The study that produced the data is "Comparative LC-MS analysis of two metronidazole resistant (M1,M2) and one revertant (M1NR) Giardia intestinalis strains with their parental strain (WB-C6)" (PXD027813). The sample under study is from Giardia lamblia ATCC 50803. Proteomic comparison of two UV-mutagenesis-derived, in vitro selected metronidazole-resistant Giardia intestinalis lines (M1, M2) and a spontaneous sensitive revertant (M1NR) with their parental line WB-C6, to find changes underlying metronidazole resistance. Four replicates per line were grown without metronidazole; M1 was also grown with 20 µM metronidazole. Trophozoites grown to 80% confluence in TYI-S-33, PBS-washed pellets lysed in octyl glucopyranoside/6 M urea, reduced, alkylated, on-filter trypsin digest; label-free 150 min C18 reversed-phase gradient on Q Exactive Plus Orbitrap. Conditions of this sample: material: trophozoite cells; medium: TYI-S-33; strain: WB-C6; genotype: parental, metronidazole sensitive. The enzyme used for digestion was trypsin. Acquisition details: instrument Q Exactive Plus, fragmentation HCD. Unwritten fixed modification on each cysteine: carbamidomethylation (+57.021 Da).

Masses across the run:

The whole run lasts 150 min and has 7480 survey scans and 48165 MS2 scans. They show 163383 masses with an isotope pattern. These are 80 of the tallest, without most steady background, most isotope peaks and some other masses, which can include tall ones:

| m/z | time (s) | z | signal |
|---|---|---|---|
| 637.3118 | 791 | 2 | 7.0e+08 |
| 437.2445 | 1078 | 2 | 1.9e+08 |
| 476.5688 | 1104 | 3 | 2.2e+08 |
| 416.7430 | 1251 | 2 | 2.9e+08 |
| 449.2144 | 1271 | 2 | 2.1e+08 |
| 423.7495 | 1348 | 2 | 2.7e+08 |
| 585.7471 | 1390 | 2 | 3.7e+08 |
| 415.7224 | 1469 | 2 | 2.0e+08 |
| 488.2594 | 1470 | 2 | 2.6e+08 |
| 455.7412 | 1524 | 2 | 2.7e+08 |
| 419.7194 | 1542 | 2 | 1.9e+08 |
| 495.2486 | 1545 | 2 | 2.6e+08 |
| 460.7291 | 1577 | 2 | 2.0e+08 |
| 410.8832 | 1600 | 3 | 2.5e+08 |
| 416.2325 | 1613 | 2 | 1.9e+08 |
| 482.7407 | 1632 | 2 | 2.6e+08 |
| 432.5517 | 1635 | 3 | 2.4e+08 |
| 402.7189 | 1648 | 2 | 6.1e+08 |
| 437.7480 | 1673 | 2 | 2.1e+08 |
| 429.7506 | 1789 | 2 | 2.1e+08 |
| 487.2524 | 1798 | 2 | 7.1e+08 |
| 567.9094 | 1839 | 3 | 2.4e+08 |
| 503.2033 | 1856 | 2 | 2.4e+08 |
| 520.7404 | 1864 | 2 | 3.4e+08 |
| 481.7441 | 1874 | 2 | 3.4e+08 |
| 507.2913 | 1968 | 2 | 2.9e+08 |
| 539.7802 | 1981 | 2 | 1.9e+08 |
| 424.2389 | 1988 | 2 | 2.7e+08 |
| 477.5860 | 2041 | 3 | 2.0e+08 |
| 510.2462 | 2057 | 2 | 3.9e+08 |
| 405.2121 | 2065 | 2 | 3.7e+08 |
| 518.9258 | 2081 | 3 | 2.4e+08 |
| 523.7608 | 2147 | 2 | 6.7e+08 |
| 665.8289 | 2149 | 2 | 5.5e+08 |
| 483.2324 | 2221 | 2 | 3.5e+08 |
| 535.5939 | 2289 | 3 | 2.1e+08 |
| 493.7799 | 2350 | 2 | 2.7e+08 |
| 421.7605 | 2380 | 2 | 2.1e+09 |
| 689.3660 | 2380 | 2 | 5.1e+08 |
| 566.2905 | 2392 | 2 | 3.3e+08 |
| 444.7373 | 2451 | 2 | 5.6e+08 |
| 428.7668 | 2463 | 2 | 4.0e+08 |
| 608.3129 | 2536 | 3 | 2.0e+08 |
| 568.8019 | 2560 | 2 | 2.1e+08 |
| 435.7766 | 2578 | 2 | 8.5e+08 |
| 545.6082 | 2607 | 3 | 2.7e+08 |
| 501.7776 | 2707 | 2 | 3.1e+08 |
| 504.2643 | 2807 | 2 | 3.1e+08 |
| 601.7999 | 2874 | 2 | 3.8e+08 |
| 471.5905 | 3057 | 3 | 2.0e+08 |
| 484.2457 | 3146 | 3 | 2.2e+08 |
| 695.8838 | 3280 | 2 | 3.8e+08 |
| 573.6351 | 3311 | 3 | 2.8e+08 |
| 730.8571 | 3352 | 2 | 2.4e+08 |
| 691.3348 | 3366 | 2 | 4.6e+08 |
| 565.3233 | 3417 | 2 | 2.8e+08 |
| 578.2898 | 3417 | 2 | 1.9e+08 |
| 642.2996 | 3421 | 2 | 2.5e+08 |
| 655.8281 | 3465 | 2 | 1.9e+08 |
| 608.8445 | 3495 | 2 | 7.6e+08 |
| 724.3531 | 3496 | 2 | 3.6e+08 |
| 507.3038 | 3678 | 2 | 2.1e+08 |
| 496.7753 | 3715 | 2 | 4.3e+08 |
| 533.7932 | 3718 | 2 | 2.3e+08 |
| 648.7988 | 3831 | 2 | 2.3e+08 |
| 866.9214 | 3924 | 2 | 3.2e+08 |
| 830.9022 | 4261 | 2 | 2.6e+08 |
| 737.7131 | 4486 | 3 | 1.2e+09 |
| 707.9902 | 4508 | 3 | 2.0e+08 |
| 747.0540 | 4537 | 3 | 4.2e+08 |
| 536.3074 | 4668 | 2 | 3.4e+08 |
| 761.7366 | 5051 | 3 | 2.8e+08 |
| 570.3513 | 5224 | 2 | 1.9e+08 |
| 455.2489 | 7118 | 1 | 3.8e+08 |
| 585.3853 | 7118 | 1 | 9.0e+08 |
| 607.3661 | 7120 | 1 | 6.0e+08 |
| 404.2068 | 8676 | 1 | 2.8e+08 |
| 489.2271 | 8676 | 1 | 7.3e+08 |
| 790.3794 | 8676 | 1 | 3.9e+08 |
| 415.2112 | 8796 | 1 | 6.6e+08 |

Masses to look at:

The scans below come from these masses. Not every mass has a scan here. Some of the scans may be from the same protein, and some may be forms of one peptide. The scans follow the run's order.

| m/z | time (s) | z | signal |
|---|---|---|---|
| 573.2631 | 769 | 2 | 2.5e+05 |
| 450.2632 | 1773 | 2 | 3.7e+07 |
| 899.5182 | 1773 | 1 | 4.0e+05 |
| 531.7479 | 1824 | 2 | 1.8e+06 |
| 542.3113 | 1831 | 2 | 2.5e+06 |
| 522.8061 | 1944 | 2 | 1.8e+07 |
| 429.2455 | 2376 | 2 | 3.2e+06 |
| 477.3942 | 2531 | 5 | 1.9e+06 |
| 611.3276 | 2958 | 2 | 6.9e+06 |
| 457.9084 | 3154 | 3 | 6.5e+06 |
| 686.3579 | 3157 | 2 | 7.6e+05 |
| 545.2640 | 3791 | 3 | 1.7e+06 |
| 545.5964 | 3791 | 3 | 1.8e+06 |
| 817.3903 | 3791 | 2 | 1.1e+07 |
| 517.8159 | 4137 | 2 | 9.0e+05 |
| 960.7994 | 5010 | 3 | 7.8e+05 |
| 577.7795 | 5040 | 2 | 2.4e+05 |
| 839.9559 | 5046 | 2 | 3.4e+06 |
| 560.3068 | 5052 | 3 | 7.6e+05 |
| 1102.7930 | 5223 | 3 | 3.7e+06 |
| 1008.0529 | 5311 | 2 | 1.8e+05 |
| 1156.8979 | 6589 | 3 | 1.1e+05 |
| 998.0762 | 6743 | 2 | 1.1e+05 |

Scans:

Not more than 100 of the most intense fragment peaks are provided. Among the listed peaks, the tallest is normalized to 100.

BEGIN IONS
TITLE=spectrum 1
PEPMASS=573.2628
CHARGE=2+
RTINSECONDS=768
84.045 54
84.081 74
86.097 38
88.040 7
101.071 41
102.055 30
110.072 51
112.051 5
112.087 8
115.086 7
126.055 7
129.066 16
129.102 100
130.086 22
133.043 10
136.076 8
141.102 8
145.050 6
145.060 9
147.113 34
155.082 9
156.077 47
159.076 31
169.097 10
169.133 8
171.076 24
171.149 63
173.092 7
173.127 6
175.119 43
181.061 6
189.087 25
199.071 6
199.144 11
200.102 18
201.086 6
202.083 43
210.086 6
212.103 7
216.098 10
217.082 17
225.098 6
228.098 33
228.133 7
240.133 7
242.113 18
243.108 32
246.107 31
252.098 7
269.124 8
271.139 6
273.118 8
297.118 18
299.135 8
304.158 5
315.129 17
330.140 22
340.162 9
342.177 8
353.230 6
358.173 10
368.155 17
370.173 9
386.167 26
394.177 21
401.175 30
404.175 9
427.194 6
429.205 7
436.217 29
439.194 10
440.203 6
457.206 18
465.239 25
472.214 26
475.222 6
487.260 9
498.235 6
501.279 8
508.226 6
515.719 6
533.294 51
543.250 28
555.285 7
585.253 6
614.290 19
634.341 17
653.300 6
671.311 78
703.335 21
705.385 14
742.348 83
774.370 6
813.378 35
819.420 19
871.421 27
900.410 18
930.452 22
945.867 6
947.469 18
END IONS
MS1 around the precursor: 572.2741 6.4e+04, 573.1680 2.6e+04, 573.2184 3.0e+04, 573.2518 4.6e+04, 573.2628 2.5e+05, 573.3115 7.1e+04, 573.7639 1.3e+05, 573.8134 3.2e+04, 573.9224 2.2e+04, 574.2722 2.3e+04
Explained peaks:
- 156.077: y1
- 243.108: y2
- 330.140: y3
- 401.175: y4
- 472.214: y5
- 543.250: y6
- 614.290: y7
- 671.311: y8
- 742.348: y9
- 813.378: y10
- 900.410: y11
- 145.060: b2
- 246.107: b3
- 404.175: b5
- 475.222: b6
- 225.098: y2-H2O
- 653.300: y8-H2O
- 228.098: b3-H2O
- 315.129: b4-H2O
- 386.167: b5-H2O
- 457.206: b6-H2O
- 585.253: b8-H2O
- 200.102: internal AAG
- 271.139: internal AAGA
- 110.072: H immonium
Candidate: SGTSAAGAAAASSH (confident, 99%)
From: Acetyl-CoA synthetase (GL50803_0013608, A0A644F3U0)

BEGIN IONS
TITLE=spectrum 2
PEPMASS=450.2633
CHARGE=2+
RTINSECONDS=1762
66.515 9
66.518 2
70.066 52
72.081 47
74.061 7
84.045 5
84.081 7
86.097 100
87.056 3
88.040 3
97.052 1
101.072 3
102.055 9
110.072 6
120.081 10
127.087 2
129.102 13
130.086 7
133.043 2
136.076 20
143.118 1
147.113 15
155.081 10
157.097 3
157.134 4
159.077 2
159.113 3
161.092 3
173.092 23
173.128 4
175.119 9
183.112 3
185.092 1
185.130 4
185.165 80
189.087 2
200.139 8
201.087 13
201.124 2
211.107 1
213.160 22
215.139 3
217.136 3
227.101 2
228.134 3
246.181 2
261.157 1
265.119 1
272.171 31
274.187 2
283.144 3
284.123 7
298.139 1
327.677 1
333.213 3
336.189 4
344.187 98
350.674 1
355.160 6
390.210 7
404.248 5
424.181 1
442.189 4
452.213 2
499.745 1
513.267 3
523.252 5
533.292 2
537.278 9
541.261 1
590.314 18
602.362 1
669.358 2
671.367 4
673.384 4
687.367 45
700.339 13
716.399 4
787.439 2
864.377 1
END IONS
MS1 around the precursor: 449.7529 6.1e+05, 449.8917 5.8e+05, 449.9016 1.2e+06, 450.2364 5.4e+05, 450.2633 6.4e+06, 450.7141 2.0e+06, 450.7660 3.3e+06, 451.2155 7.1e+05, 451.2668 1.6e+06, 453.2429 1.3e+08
Explained peaks:
- 147.113: y1
- 246.181: y2
- 333.213: y3
- 404.248: y4
- 533.292: y5
- 590.314: y6
- 687.367: y7
- 344.187: y7++
- 213.160: b2
- 129.102: y1-H2O
- 130.086: y1-NH3
- 669.358: y7-H2O
- 185.165: a2
- 127.087: internal PG-CO
- 155.081: internal PG
- 159.077: internal AS
- 173.092: internal EA-CO
- 201.087: internal EA
- 284.123: internal PGE
- 355.160: internal PGEA
- 541.261: internal PGEASV
- 70.066: P immonium
- 72.081: V immonium
- 84.045: E-H2O immonium
- 84.081: K-NH3 immonium
- 86.097: L/I immonium
- 102.055: E immonium
Candidate: VLPGEASVK (confident, 99%)
From: Acetyl-CoA synthetase (GL50803_0013608, A0A644F3U0)

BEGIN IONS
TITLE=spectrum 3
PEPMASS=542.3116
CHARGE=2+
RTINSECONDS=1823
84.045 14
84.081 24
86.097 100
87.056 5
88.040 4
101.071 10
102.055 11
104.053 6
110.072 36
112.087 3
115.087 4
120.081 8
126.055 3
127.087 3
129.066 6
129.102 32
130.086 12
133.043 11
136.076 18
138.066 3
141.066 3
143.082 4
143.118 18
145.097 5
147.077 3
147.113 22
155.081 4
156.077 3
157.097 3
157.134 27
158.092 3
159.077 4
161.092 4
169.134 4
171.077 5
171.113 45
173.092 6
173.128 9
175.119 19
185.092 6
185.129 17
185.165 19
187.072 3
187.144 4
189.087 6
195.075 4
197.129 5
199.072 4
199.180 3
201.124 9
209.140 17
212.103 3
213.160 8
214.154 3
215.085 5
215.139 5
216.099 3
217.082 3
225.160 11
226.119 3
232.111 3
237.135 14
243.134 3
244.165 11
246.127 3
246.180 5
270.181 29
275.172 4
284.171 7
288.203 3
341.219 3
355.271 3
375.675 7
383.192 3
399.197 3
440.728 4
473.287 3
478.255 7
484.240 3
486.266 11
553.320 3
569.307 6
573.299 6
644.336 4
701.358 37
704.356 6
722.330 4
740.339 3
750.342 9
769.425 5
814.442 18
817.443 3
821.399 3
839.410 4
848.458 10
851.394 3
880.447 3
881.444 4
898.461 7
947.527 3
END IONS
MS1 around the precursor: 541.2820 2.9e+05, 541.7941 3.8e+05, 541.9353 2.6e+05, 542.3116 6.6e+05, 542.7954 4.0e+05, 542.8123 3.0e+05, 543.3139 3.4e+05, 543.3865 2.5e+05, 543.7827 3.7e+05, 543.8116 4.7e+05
Explained peaks:
- 147.113: y1
- 275.172: y3
- 486.266: y5
- 573.299: y6
- 644.336: y7
- 701.358: y8
- 814.442: y9
- 171.113: b2
- 270.181: b3
- 129.102: y1-H2O
- 130.086: y1-NH3
- 143.118: a2
- 216.099: internal GAS
- 341.219: internal AVIG
- 84.081: K-NH3 immonium
- 86.097: L/I immonium
- 87.056: N immonium
Candidate: VAVIGASPNAGK (confident, 99%)
From: Acetyl-CoA synthetase (GL50803_0013608, A0A644F3U0)

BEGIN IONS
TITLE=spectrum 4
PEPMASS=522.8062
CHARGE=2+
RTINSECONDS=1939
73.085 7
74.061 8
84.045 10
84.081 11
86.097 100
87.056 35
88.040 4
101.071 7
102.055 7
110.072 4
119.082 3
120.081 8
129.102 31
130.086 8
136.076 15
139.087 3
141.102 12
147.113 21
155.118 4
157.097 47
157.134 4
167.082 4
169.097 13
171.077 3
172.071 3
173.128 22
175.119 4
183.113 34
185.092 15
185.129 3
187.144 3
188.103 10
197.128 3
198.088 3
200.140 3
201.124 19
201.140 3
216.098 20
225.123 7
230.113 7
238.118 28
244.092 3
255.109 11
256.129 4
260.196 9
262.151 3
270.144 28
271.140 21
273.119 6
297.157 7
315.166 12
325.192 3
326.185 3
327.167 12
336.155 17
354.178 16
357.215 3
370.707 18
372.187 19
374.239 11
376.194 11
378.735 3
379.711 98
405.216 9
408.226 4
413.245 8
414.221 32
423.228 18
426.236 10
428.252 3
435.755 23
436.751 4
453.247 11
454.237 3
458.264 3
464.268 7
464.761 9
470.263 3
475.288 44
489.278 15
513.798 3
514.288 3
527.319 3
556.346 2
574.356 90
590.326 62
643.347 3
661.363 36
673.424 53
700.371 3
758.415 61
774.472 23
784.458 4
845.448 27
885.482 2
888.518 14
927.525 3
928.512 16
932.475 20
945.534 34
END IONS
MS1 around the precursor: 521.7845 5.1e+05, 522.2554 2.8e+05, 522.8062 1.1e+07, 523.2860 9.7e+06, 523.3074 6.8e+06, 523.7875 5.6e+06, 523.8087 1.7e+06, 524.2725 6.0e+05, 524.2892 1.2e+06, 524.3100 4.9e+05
Explained peaks:
- 147.113: y1
- 260.196: y2
- 374.239: y3
- 475.288: y4
- 574.356: y5
- 673.424: y6
- 774.472: y7
- 888.518: y8
- 945.534: y9
- 157.097: b2
- 271.140: b3
- 372.187: b4
- 130.086: y1-NH3
- 357.215: y3-NH3
- 458.264: y4-NH3
- 556.346: y5-H2O
- 378.735: y7-H2O++
- 435.755: y8-H2O++
- 927.525: y9-H2O
- 928.512: y9-NH3
- 464.268: y9-H2O++
- 464.761: y9-NH3++
- 139.087: b2-H2O
- 354.178: b4-H2O
- 453.247: b5-H2O
- 129.102: a2
- 513.798: p-H2O++
- 514.288: p-NH3++
- 172.071: internal GN
- 173.128: internal TV-CO
- 183.113: internal TV-H2O
- 188.103: internal NT-CO
- 198.088: internal NT-H2O
- 201.124: internal TV
- 216.098: internal NT
- 255.109: internal GNT-H2O
- 273.119: internal GNT
- 297.157: internal NTV-H2O
- 315.166: internal NTV
- 428.252: internal VTNI
- 74.061: T immonium
- 84.081: K-NH3 immonium
- 86.097: L/I immonium
- 87.056: N immonium
Candidate: VGNTVVTNIK (confident, 99%)
From: Acetyl-CoA synthetase (GL50803_0013608, A0A644F3U0)

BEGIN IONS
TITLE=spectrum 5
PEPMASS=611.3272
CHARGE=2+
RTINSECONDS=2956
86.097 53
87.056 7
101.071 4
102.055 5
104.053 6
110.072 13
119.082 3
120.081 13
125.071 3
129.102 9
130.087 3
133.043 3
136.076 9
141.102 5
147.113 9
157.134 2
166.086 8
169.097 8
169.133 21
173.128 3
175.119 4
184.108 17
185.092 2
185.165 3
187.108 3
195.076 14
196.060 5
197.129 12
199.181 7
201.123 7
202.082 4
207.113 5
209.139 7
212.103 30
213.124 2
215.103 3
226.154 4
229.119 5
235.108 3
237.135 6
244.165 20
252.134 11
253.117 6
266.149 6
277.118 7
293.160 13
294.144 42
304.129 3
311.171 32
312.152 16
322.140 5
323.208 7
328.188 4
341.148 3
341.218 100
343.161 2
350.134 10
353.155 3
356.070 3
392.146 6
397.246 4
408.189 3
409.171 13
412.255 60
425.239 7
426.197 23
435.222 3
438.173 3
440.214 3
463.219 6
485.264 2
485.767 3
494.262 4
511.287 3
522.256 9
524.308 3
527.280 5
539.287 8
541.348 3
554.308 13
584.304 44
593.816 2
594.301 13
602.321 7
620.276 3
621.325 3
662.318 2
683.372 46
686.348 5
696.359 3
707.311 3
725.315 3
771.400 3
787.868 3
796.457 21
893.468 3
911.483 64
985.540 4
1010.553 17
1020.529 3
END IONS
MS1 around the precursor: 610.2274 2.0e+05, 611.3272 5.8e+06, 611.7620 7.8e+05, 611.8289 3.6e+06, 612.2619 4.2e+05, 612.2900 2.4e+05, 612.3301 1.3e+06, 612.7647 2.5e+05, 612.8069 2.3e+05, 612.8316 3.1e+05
Explained peaks:
- 147.113: y1
- 244.165: y2
- 341.218: y3
- 412.255: y4
- 527.280: y5
- 584.304: y6
- 683.372: y7
- 796.457: y8
- 911.483: y9
- 1010.553: y10
- 554.308: y11++
- 212.103: b2
- 311.171: b3
- 426.197: b4
- 539.287: b5
- 129.102: y1-H2O
- 130.087: y1-NH3
- 226.154: y2-H2O
- 323.208: y3-H2O
- 893.468: y9-H2O
- 195.076: b2-NH3
- 293.160: b3-H2O
- 294.144: b3-NH3
- 408.189: b4-H2O
- 409.171: b4-NH3
- 522.256: b5-NH3
- 621.325: b6-NH3
- 87.056: a1
- 184.108: a2
- 511.287: a5
- 602.321: p-H2O++
- 141.102: internal AP-CO
- 169.097: internal AP
- 169.133: internal PV-CO
- 187.108: internal VD-CO
- 197.129: internal PV
- 201.123: internal DI-CO
- 215.103: internal VD
- 229.119: internal DI
- 266.149: internal APP
- 328.188: internal VDI
- 341.148: internal GDAP
- 343.161: internal VGDA
- 425.239: internal PVDI
- 524.308: internal PVDIV
- 86.097: L/I immonium
Candidate: NPVDIVGDAPPK (confident, 99%)
From: Acetyl-CoA synthetase (GL50803_0013608, A0A644F3U0)

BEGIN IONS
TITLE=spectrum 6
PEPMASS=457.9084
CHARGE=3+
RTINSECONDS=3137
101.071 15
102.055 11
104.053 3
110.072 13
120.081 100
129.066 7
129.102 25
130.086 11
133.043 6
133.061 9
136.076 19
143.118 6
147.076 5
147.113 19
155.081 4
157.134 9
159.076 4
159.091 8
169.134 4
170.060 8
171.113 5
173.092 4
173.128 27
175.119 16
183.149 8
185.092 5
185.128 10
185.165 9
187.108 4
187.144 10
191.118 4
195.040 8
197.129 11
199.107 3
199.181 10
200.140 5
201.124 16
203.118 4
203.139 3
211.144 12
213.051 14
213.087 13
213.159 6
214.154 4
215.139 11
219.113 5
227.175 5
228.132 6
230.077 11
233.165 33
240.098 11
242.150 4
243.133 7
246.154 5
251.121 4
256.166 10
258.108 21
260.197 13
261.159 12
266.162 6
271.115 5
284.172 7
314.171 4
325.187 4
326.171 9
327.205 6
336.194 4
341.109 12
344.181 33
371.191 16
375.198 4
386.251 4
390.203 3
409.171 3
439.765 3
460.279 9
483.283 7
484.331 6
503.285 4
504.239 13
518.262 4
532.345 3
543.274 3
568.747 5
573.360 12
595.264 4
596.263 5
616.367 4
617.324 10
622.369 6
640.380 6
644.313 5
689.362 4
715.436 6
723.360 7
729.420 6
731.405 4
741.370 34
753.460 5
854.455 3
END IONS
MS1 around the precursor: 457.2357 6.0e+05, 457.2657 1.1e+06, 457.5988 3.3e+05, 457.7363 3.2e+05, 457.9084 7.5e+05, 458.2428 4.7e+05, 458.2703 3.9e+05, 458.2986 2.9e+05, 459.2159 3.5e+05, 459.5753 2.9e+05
Explained peaks:
- 147.113: y1
- 284.172: y2
- 543.274: y4
- 644.313: y5
- 741.370: y6
- 371.191: y6++
- 854.455: y7
- 261.159: b2
- 390.203: b3
- 518.262: b4
- 129.102: y1-H2O
- 130.086: y1-NH3
- 266.162: y2-H2O
- 723.360: y6-H2O
- 233.165: a2
- 595.264: internal PTCVH
- 101.071: Q immonium
- 102.055: E immonium
- 110.072: H immonium
- 120.081: F immonium
- 133.043: C(cam) immonium
Candidate: FLEQIPTCVHK (confident, 99%)
From: Acetyl-CoA synthetase (GL50803_0013608, A0A644F3U0)

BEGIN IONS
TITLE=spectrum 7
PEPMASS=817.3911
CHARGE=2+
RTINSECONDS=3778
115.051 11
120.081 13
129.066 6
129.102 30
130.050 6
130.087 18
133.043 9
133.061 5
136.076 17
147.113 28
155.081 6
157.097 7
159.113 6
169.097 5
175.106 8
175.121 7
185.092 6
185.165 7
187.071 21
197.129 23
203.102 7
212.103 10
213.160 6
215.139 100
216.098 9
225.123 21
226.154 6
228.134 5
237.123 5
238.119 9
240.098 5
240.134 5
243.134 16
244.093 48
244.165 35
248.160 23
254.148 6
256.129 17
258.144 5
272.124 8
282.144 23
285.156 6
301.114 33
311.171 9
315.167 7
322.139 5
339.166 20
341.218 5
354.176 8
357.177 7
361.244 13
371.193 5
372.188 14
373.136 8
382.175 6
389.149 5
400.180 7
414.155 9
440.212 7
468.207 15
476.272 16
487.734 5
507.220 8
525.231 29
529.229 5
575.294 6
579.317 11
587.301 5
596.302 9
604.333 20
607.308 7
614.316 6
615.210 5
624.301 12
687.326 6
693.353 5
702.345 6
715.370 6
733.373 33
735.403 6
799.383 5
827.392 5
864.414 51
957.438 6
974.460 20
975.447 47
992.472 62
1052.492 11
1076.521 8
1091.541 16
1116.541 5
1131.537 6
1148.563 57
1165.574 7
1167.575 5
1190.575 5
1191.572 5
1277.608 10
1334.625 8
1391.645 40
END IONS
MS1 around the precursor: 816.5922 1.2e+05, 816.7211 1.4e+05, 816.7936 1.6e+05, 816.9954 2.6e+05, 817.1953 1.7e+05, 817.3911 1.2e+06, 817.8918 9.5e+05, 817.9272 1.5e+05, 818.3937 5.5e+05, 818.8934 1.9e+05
Explained peaks:
- 147.113: y1
- 248.160: y2
- 361.244: y3
- 476.272: y4
- 604.333: y5
- 733.373: y6
- 864.414: y7
- 992.472: y8
- 1091.541: y9
- 1148.563: y10
- 1277.608: y11
- 1334.625: y12
- 1391.645: y13
- 243.134: b2
- 357.177: b4
- 129.102: y1-H2O
- 130.087: y1-NH3
- 587.301: y5-NH3
- 974.460: y8-H2O
- 975.447: y8-NH3
- 487.734: y8-H2O++
- 1131.537: y10-NH3
- 687.326: y13-H2O++
- 225.123: b2-H2O
- 282.144: b3-H2O
- 339.166: b4-H2O
- 468.207: b5-H2O
- 525.231: b6-H2O
- 624.301: b7-H2O
- 215.139: a2
- 115.051: internal GG
- 157.097: internal GV
- 187.071: internal GE
- 216.098: internal QD-CO
- 228.134: internal VQ
- 244.093: internal QD
- 285.156: internal GVQ
- 301.114: internal GGEG
- 373.136: internal EQD
- 389.149: internal QME
Candidate: EIGGEGVQMEQDLTK (confident, 99%)
From: Acetyl-CoA synthetase (GL50803_0013608, A0A644F3U0)

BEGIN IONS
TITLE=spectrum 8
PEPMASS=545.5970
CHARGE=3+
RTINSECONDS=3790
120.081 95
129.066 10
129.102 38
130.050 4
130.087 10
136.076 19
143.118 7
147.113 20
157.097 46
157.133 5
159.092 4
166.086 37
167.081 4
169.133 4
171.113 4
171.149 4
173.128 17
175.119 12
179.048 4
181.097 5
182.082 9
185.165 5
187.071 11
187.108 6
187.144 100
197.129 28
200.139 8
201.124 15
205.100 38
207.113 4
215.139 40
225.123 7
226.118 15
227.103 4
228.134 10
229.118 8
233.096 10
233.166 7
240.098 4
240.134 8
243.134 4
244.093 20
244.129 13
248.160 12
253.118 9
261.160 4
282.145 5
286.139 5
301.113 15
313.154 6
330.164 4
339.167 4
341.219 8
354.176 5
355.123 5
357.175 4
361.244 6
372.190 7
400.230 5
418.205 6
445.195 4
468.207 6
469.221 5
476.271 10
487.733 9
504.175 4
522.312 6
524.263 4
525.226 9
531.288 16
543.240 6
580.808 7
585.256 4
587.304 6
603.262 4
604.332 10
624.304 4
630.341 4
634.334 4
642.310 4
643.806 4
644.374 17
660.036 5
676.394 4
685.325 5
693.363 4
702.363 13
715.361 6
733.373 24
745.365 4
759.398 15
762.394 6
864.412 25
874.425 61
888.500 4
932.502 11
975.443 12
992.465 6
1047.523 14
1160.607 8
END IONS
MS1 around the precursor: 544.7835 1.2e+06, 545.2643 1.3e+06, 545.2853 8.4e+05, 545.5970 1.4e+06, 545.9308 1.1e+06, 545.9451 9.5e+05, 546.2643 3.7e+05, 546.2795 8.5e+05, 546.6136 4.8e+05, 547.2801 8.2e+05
Explained peaks:
- 147.113: y1
- 248.160: y2
- 361.244: y3
- 476.271: y4
- 604.332: y5
- 733.373: y6
- 864.412: y7
- 992.465: y8
- 243.134: b2
- 357.175: b4
- 543.240: b6
- 642.310: b7
- 129.102: y1-H2O
- 130.087: y1-NH3
- 587.304: y5-NH3
- 715.361: y6-H2O
- 975.443: y8-NH3
- 487.733: y8-H2O++
- 225.123: b2-H2O
- 282.145: b3-H2O
- 339.167: b4-H2O
- 468.207: b5-H2O
- 525.226: b6-H2O
- 624.304: b7-H2O
- 215.139: a2
- 228.134: internal IGG
- 244.093: internal GGE
- 286.139: internal EGV
- 301.113: internal GGEG
- 330.164: internal DLT
- 504.175: internal MEQD
Candidate: EIGGEGVQMEQDLTK isolated at M+1 (confident, 99%)
From: Acetyl-CoA synthetase (GL50803_0013608, A0A644F3U0)

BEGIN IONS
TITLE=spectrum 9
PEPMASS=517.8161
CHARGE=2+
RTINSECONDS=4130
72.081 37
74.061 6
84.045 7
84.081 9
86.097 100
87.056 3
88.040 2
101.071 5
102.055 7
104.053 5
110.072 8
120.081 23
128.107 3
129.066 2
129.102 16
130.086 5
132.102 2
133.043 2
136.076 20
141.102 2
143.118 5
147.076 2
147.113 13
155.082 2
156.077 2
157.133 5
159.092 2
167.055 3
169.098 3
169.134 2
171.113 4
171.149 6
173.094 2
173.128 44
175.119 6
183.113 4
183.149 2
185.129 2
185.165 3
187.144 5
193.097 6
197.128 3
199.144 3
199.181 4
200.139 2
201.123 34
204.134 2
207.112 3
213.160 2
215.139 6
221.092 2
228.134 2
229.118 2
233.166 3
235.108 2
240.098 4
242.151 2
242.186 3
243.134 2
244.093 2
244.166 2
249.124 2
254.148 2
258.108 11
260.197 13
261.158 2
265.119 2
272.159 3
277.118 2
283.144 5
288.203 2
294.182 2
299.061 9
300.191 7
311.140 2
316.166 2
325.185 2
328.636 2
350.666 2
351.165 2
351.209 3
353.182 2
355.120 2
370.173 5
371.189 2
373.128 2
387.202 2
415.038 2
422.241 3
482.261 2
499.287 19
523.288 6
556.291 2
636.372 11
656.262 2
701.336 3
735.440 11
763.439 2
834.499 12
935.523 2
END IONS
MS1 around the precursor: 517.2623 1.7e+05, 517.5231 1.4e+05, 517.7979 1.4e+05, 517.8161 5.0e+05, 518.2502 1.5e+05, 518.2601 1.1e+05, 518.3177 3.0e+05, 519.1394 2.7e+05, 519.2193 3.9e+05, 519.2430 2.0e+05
Explained peaks:
- 147.113: y1
- 294.182: y2
- 422.241: y4
- 523.288: y5
- 636.372: y6
- 735.440: y7
- 201.123: b2
- 300.191: b3
- 129.102: y1-H2O
- 130.086: y1-NH3
- 183.113: b2-H2O
- 173.128: a2
- 101.071: internal AG-CO
- 129.066: internal AG
- 155.082: internal TA-H2O
- 171.149: internal VV-CO
- 173.094: internal TA
- 185.165: internal LV-CO
- 187.144: internal IT-CO
- 197.128: internal IT-H2O
- 199.144: internal VV
- 213.160: internal LV
- 215.139: internal IT
- 72.081: V immonium
- 74.061: T immonium
- 84.081: K-NH3 immonium
- 86.097: L/I immonium
- 120.081: F immonium
Candidate: SLVVITAGFK (confident, 99%)
From: Acetyl-CoA synthetase (GL50803_0013608, A0A644F3U0)
Probably mixed in: VTALNEFLK (2+, m/z 517.80): y2 260.197, b3 272.159, b5 499.287, y6 763.439, y8 935.523

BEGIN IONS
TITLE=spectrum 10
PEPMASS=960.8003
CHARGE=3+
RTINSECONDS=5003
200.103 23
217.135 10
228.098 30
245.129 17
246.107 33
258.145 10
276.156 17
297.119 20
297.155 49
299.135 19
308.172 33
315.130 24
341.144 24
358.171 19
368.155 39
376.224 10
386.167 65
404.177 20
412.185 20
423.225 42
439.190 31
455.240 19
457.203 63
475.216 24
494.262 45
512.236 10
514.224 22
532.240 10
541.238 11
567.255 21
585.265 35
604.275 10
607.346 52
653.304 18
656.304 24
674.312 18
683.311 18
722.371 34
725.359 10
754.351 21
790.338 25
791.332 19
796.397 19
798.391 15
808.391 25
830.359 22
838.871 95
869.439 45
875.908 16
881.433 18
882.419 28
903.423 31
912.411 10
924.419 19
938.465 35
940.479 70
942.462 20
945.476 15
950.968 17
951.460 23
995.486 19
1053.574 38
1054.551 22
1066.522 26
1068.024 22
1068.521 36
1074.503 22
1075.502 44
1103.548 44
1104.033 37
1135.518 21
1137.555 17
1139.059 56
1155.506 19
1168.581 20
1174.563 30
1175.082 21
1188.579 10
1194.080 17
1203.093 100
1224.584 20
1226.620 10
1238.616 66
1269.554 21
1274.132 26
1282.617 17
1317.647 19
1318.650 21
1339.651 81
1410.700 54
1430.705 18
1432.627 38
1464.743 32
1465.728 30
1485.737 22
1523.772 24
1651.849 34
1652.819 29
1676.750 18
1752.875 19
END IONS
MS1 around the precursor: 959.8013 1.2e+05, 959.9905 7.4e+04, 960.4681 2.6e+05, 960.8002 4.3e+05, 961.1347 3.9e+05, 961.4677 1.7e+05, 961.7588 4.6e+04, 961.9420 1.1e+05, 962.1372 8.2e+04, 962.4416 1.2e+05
Explained peaks:
- 276.156: y2
- 423.225: y3
- 494.262: y4
- 607.346: y5
- 722.371: y6
- 869.439: y7
- 940.479: y8
- 1053.574: y9
- 1168.581: y10
- 1282.617: y11
- 1339.651: y12
- 1410.700: y13
- 1523.772: y14
- 1651.849: y16
- 1752.875: y17
- 945.476: y18++
- 1068.024: y21++
- 1103.548: y22++
- 1139.059: y23++
- 1174.563: y24++
- 1203.093: y25++
- 1238.616: y26++
- 1274.132: y27++
- 1317.647: y28++
- 246.107: b3
- 404.177: b5
- 475.216: b6
- 532.240: b7
- 674.312: b9
- 903.423: b12
- 258.145: y2-H2O
- 1194.080: y25-H2O++
- 228.098: b3-H2O
- 315.130: b4-H2O
- 386.167: b5-H2O
- 457.203: b6-H2O
- 514.224: b7-H2O
- 585.265: b8-H2O
- 656.304: b9-H2O
- 200.103: internal AAG
- 1068.521: y21++ 13C
Candidate: SGTSAAGAAAASSHTGALAGNDIAFDLAFEK isolated at M+1 (confident, 99%)
From: Acetyl-CoA synthetase (GL50803_0013608, A0A644F3U0)

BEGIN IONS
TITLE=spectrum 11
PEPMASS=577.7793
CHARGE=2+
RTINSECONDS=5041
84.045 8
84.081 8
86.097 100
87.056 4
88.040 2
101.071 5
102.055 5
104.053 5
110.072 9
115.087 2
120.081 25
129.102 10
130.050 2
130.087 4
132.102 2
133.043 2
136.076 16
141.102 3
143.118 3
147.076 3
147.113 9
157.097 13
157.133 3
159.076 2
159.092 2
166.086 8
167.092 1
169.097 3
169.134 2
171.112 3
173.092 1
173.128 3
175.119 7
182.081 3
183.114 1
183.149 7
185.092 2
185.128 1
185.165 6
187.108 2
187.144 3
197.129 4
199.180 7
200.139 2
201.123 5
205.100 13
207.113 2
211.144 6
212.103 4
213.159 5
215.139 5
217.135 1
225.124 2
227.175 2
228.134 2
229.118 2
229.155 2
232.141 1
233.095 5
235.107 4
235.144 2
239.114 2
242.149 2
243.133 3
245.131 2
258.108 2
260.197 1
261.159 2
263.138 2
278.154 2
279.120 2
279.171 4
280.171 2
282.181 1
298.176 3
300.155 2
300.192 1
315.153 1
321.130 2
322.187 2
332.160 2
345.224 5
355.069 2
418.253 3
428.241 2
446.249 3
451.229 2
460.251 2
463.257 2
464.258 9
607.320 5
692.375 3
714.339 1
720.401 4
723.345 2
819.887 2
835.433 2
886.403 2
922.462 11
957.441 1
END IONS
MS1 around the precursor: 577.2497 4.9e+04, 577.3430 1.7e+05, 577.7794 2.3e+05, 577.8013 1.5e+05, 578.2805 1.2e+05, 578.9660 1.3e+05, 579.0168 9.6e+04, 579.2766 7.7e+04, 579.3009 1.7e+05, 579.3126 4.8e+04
Explained peaks:
- 175.119: y1
- 232.141: y2
- 345.224: y3
- 460.251: y4
- 607.320: y5
- 720.401: y6
- 835.433: y7
- 922.462: y8
- 233.095: b2
- 205.100: a2
- 86.097: L/I immonium
- 88.040: D immonium
- 104.053: M immonium
- 120.081: F immonium
Candidate: TMSDLFDLGR (confident, 98%)
From: Acetyl-CoA synthetase (GL50803_0013608, A0A644F3U0)

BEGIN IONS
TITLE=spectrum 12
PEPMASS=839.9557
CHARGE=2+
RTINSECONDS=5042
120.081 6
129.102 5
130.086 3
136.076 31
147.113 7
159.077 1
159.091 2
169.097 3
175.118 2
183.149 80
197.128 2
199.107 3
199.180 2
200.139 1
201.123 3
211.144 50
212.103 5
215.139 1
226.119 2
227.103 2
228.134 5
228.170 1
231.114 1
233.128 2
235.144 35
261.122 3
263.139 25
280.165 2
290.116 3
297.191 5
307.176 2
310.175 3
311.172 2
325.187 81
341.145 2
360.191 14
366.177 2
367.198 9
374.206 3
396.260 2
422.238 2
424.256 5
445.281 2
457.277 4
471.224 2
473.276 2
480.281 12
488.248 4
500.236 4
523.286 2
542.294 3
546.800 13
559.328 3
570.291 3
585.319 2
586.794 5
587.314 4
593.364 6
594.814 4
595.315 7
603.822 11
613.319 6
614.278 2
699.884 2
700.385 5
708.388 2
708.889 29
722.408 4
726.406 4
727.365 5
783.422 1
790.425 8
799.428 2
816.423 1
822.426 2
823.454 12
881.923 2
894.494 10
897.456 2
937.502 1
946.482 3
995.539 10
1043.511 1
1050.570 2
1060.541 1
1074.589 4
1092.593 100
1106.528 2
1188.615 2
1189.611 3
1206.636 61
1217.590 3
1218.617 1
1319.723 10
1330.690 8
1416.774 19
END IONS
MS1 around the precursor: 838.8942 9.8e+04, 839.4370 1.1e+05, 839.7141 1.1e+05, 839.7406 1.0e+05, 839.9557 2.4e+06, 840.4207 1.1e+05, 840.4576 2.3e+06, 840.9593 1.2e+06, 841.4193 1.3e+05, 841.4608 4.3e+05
Explained peaks:
- 147.113: y1
- 310.175: y2
- 367.198: y3
- 480.281: y4
- 593.364: y5
- 722.408: y6
- 823.454: y7
- 894.494: y8
- 995.539: y9
- 1092.593: y10
- 546.800: y10++
- 1206.636: y11
- 603.822: y11++
- 1319.723: y12
- 1416.774: y13
- 708.889: y13++
- 790.425: y14++
- 263.139: b2
- 360.191: b3
- 473.276: b4
- 587.314: b5
- 129.102: y1-H2O
- 130.086: y1-NH3
- 1074.589: y10-H2O
- 1188.615: y11-H2O
- 1189.611: y11-NH3
- 594.814: y11-H2O++
- 699.884: y13-H2O++
- 570.291: b5-NH3
- 235.144: a2
- 445.281: a4
- 559.328: a5
- 183.149: internal PI-CO
- 199.107: internal PT
- 200.139: internal IN-CO
- 211.144: internal PI
- 212.103: internal NP
- 228.134: internal IN
- 233.128: internal YP-CO
- 261.122: internal YP
- 325.187: internal PIN
- 374.206: internal YPI
- 422.238: internal PINP
- 488.248: internal YPIN
- 500.236: internal PTATE
- 523.286: internal PINPT
- 613.319: internal PTATEI
- 136.076: Y immonium
Candidate: VYPINPTATEILGYK (confident, 99%)
From: Acetyl-CoA synthetase (GL50803_0013608, A0A644F3U0)

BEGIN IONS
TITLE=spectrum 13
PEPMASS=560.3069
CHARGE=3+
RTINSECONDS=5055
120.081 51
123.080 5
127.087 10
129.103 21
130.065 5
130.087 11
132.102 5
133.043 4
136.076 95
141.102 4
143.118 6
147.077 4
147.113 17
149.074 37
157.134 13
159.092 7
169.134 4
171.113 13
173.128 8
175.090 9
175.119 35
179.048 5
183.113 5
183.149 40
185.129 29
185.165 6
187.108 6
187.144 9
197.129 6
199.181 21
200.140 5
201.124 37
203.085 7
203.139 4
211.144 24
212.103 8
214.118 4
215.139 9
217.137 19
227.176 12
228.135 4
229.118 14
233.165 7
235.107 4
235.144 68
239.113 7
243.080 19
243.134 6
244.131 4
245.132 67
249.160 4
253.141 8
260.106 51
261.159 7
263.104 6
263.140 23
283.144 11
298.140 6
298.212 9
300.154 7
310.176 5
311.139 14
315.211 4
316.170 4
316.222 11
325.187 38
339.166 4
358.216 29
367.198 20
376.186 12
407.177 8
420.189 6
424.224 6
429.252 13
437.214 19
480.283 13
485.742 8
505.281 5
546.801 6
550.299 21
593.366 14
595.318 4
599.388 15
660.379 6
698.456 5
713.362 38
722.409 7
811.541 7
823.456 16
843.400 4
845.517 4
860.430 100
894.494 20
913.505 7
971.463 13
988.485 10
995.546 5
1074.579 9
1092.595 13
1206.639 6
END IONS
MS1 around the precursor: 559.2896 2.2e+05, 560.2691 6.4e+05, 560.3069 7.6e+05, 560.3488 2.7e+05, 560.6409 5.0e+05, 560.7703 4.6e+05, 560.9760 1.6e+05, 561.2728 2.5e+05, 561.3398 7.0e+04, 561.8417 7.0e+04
The same neutral mass as scan 12, in a different charge state and at about the same time. The peaks in common include that scan's y5, y6, y7, y8, y9, y10, y10++ and y11.
Explained peaks:
- 147.113: y1
- 310.176: y2
- 367.198: y3
- 480.283: y4
- 593.366: y5
- 722.409: y6
- 823.456: y7
- 894.494: y8
- 995.546: y9
- 1092.595: y10
- 546.801: y10++
- 1206.639: y11
- 263.140: b2
- 129.103: y1-H2O
- 130.087: y1-NH3
- 147.077: y2-NH3++
- 1074.579: y10-H2O
- 245.132: b2-H2O
- 235.144: a2
- 325.187: internal PIN
- 136.076: Y immonium
Candidate: VYPINPTATEILGYK (confident, 99%)
From: Acetyl-CoA synthetase (GL50803_0013608, A0A644F3U0)

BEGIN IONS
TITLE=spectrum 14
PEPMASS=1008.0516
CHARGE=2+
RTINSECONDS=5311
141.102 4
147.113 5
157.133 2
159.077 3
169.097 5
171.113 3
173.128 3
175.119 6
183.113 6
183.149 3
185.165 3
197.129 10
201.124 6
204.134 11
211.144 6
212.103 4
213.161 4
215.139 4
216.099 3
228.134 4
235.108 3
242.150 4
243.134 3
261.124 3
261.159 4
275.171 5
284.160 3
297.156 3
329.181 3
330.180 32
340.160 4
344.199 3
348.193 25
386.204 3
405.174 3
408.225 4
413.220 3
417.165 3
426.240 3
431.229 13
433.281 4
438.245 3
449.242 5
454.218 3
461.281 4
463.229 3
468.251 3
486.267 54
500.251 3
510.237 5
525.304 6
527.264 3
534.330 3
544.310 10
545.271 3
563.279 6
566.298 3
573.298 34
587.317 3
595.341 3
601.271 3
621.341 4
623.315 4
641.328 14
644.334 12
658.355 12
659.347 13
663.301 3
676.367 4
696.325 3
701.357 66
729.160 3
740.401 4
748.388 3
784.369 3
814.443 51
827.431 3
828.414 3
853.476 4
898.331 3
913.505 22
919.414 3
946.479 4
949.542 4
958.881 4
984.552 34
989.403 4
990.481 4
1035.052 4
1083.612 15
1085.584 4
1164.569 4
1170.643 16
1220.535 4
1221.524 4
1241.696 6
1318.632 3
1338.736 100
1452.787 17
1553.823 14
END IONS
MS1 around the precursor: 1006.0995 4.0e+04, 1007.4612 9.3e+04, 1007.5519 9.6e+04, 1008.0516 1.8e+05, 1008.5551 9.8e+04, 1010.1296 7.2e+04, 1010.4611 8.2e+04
Explained peaks:
- 147.113: y1
- 204.134: y2
- 275.171: y3
- 486.267: y5
- 573.298: y6
- 644.334: y7
- 701.357: y8
- 814.443: y9
- 913.505: y10
- 984.552: y11
- 1083.612: y12
- 1170.643: y13
- 1241.696: y14
- 621.341: y14++
- 1338.736: y15
- 1452.787: y16
- 1553.823: y17
- 201.124: b2
- 348.193: b3
- 461.281: b4
- 676.367: b6
- 183.113: b2-H2O
- 330.180: b3-H2O
- 544.310: b5-H2O
- 658.355: b6-H2O
- 659.347: b6-NH3
- 827.431: b8-NH3
- 173.128: a2
- 433.281: a4
- 141.102: internal PA-CO
- 159.077: internal AS
- 169.097: internal PA
- 171.113: internal VA
- 185.165: internal VI-CO
- 197.129: internal LT-H2O
- 212.103: internal NP
- 213.161: internal VI
- 215.139: internal LT
- 216.099: internal TN
- 235.108: internal SF
- 242.150: internal IGA
- 261.159: internal FL
- 329.181: internal LTN
- 340.160: internal PNAG
- 449.242: internal SFLT
- 525.304: internal PASVAV
Candidate: LSFLTNPASVAVIGASPNAGK isolated at M+1 (confident, 99%)
From: Acetyl-CoA synthetase (GL50803_0013608, A0A644F3U0)

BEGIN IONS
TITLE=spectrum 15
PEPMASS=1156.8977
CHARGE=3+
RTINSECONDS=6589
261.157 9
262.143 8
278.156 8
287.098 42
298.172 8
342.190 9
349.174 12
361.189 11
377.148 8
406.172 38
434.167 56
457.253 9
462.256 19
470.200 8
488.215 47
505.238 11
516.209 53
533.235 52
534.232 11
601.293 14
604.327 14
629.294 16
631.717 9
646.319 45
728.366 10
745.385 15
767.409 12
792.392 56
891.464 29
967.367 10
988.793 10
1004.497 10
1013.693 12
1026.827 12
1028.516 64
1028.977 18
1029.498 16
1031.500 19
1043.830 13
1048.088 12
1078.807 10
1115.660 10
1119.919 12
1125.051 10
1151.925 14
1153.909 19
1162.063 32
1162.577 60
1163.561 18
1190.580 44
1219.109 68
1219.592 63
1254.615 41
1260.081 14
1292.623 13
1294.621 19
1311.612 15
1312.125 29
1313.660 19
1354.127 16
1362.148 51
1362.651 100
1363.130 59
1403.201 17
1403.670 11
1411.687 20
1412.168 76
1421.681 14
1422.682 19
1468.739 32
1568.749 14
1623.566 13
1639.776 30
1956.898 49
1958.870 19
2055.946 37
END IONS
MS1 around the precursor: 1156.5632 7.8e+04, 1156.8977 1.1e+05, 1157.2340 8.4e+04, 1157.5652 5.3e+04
Explained peaks:
- 262.143: y2
- 349.174: y3
- 462.256: y4
- 604.327: y6
- 792.392: y8
- 891.464: y9
- 1028.516: y10
- 1292.623: y12
- 1421.681: y13
- 1568.749: y14
- 1639.776: y15
- 1956.898: y18
- 2055.946: y19
- 1162.063: y22++
- 1190.580: y23++
- 1219.109: y24++
- 1254.615: y25++
- 1311.612: y26++
- 1362.148: y27++
- 1411.687: y28++
- 287.098: b3
- 434.167: b4
- 533.235: b5
- 646.319: b6
- 745.385: b7
- 1031.500: b10
- 1403.670: y13-H2O
- 516.209: b5-NH3
- 629.294: b6-NH3
- 728.366: b7-NH3
- 406.172: a4
- 505.238: a5
- 361.189: internal NFV
- 377.148: internal DNF
- 1312.125: y26++ 13C
- 1362.651: y27++ 13C
- 1422.682: y13 13C
Candidate: GDNFVIVTNAGGPGIVTTDAFETYHVGMAALSDK isolated at M+1 (confident, 98%)
From: Acetyl-CoA synthetase (GL50803_0013608, A0A644F3U0)

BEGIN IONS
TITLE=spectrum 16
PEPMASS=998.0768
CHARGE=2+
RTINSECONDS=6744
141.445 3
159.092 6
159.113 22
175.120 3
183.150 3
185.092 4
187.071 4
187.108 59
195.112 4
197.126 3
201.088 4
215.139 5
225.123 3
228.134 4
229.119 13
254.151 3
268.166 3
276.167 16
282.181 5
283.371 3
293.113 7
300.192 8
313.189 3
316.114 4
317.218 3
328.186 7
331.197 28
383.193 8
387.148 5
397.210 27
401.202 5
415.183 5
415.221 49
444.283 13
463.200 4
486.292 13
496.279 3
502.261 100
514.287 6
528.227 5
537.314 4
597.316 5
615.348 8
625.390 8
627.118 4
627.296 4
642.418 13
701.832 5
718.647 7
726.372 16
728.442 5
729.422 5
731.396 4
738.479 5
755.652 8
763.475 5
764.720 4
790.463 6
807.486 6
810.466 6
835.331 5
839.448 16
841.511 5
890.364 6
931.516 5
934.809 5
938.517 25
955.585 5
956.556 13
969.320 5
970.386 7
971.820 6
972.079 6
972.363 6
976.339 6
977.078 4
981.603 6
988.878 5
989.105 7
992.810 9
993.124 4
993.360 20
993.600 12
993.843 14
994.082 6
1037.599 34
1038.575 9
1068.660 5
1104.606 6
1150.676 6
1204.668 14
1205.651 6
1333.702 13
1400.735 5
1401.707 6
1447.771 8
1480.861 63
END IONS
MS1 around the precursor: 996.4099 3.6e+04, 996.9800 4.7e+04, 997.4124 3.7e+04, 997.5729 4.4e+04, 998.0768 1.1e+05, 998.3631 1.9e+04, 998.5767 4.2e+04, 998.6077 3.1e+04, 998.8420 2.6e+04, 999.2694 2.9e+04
Explained peaks:
- 331.197: y3
- 444.283: y4
- 642.418: y6
- 1068.660: y10
- 1480.861: y14
- 790.463: y15++
- 187.108: b2
- 300.192: b3
- 415.221: b4
- 514.287: b5
- 726.372: b7
- 313.189: y3-H2O
- 625.390: y6-NH3
- 738.479: y7-NH3
- 282.181: b3-H2O
- 397.210: b4-H2O
- 496.279: b5-H2O
- 159.113: a2
- 486.292: a5
- 328.186: internal VLD
- 528.227: internal PDSID
- 627.296: internal PDSIDV
Candidate: SVLDVPDSIDVVIVVIPSK isolated at M+1 (confident, 99%)
From: Acetyl-CoA synthetase (GL50803_0013608, A0A644F3U0)

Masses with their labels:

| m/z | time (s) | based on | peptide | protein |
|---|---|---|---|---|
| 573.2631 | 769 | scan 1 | SGTSAAGAAAASSH | Acetyl-CoA synthetase (A0A644F3U0) |
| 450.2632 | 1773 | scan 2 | VLPGEASVK | Acetyl-CoA synthetase (A0A644F3U0) |
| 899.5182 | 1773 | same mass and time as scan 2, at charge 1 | VLPGEASVK | Acetyl-CoA synthetase (A0A644F3U0) |
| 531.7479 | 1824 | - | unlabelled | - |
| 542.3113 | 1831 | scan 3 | VAVIGASPNAGK | Acetyl-CoA synthetase (A0A644F3U0) |
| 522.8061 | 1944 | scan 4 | VGNTVVTNIK | Acetyl-CoA synthetase (A0A644F3U0) |
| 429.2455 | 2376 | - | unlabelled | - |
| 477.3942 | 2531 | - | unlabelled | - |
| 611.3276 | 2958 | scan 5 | NPVDIVGDAPPK | Acetyl-CoA synthetase (A0A644F3U0) |
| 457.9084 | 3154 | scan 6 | FLEQIPTCVHK | Acetyl-CoA synthetase (A0A644F3U0) |
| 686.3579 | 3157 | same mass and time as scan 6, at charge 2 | FLEQIPTCVHK | Acetyl-CoA synthetase (A0A644F3U0) |
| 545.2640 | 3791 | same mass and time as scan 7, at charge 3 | EIGGEGVQMEQDLTK | Acetyl-CoA synthetase (A0A644F3U0) |
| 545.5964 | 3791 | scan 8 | EIGGEGVQMEQDLTK isolated at M+1 | Acetyl-CoA synthetase (A0A644F3U0) |
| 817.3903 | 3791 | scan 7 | EIGGEGVQMEQDLTK | Acetyl-CoA synthetase (A0A644F3U0) |
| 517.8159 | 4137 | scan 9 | SLVVITAGFK | Acetyl-CoA synthetase (A0A644F3U0) |
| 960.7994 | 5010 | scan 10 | SGTSAAGAAAASSHTGALAGNDIAFDLAFEK isolated at M+1 | Acetyl-CoA synthetase (A0A644F3U0) |
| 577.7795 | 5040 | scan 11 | TMSDLFDLGR | Acetyl-CoA synthetase (A0A644F3U0) |
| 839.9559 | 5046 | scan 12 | VYPINPTATEILGYK | Acetyl-CoA synthetase (A0A644F3U0) |
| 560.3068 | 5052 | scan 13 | VYPINPTATEILGYK | Acetyl-CoA synthetase (A0A644F3U0) |
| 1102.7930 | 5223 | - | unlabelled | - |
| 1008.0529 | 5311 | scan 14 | LSFLTNPASVAVIGASPNAGK isolated at M+1 | Acetyl-CoA synthetase (A0A644F3U0) |
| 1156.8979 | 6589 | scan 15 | GDNFVIVTNAGGPGIVTTDAFETYHVGMAALSDK isolated at M+1 | Acetyl-CoA synthetase (A0A644F3U0) |
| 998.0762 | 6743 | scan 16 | SVLDVPDSIDVVIVVIPSK isolated at M+1 | Acetyl-CoA synthetase (A0A644F3U0) |

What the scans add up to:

- Scans 1, 2, 3, 4, 5, 6, 7, 8, 9, 10, 11, 12, 13, 14, 15 and 16: 14 peptides of Acetyl-CoA synthetase (GL50803_0013608, A0A644F3U0). These scans cover residues 4-34, 42-56, 60-78, 94-118, 221-231, 239-269, 277-286, 296-329 and 337-357 of its 715 residues.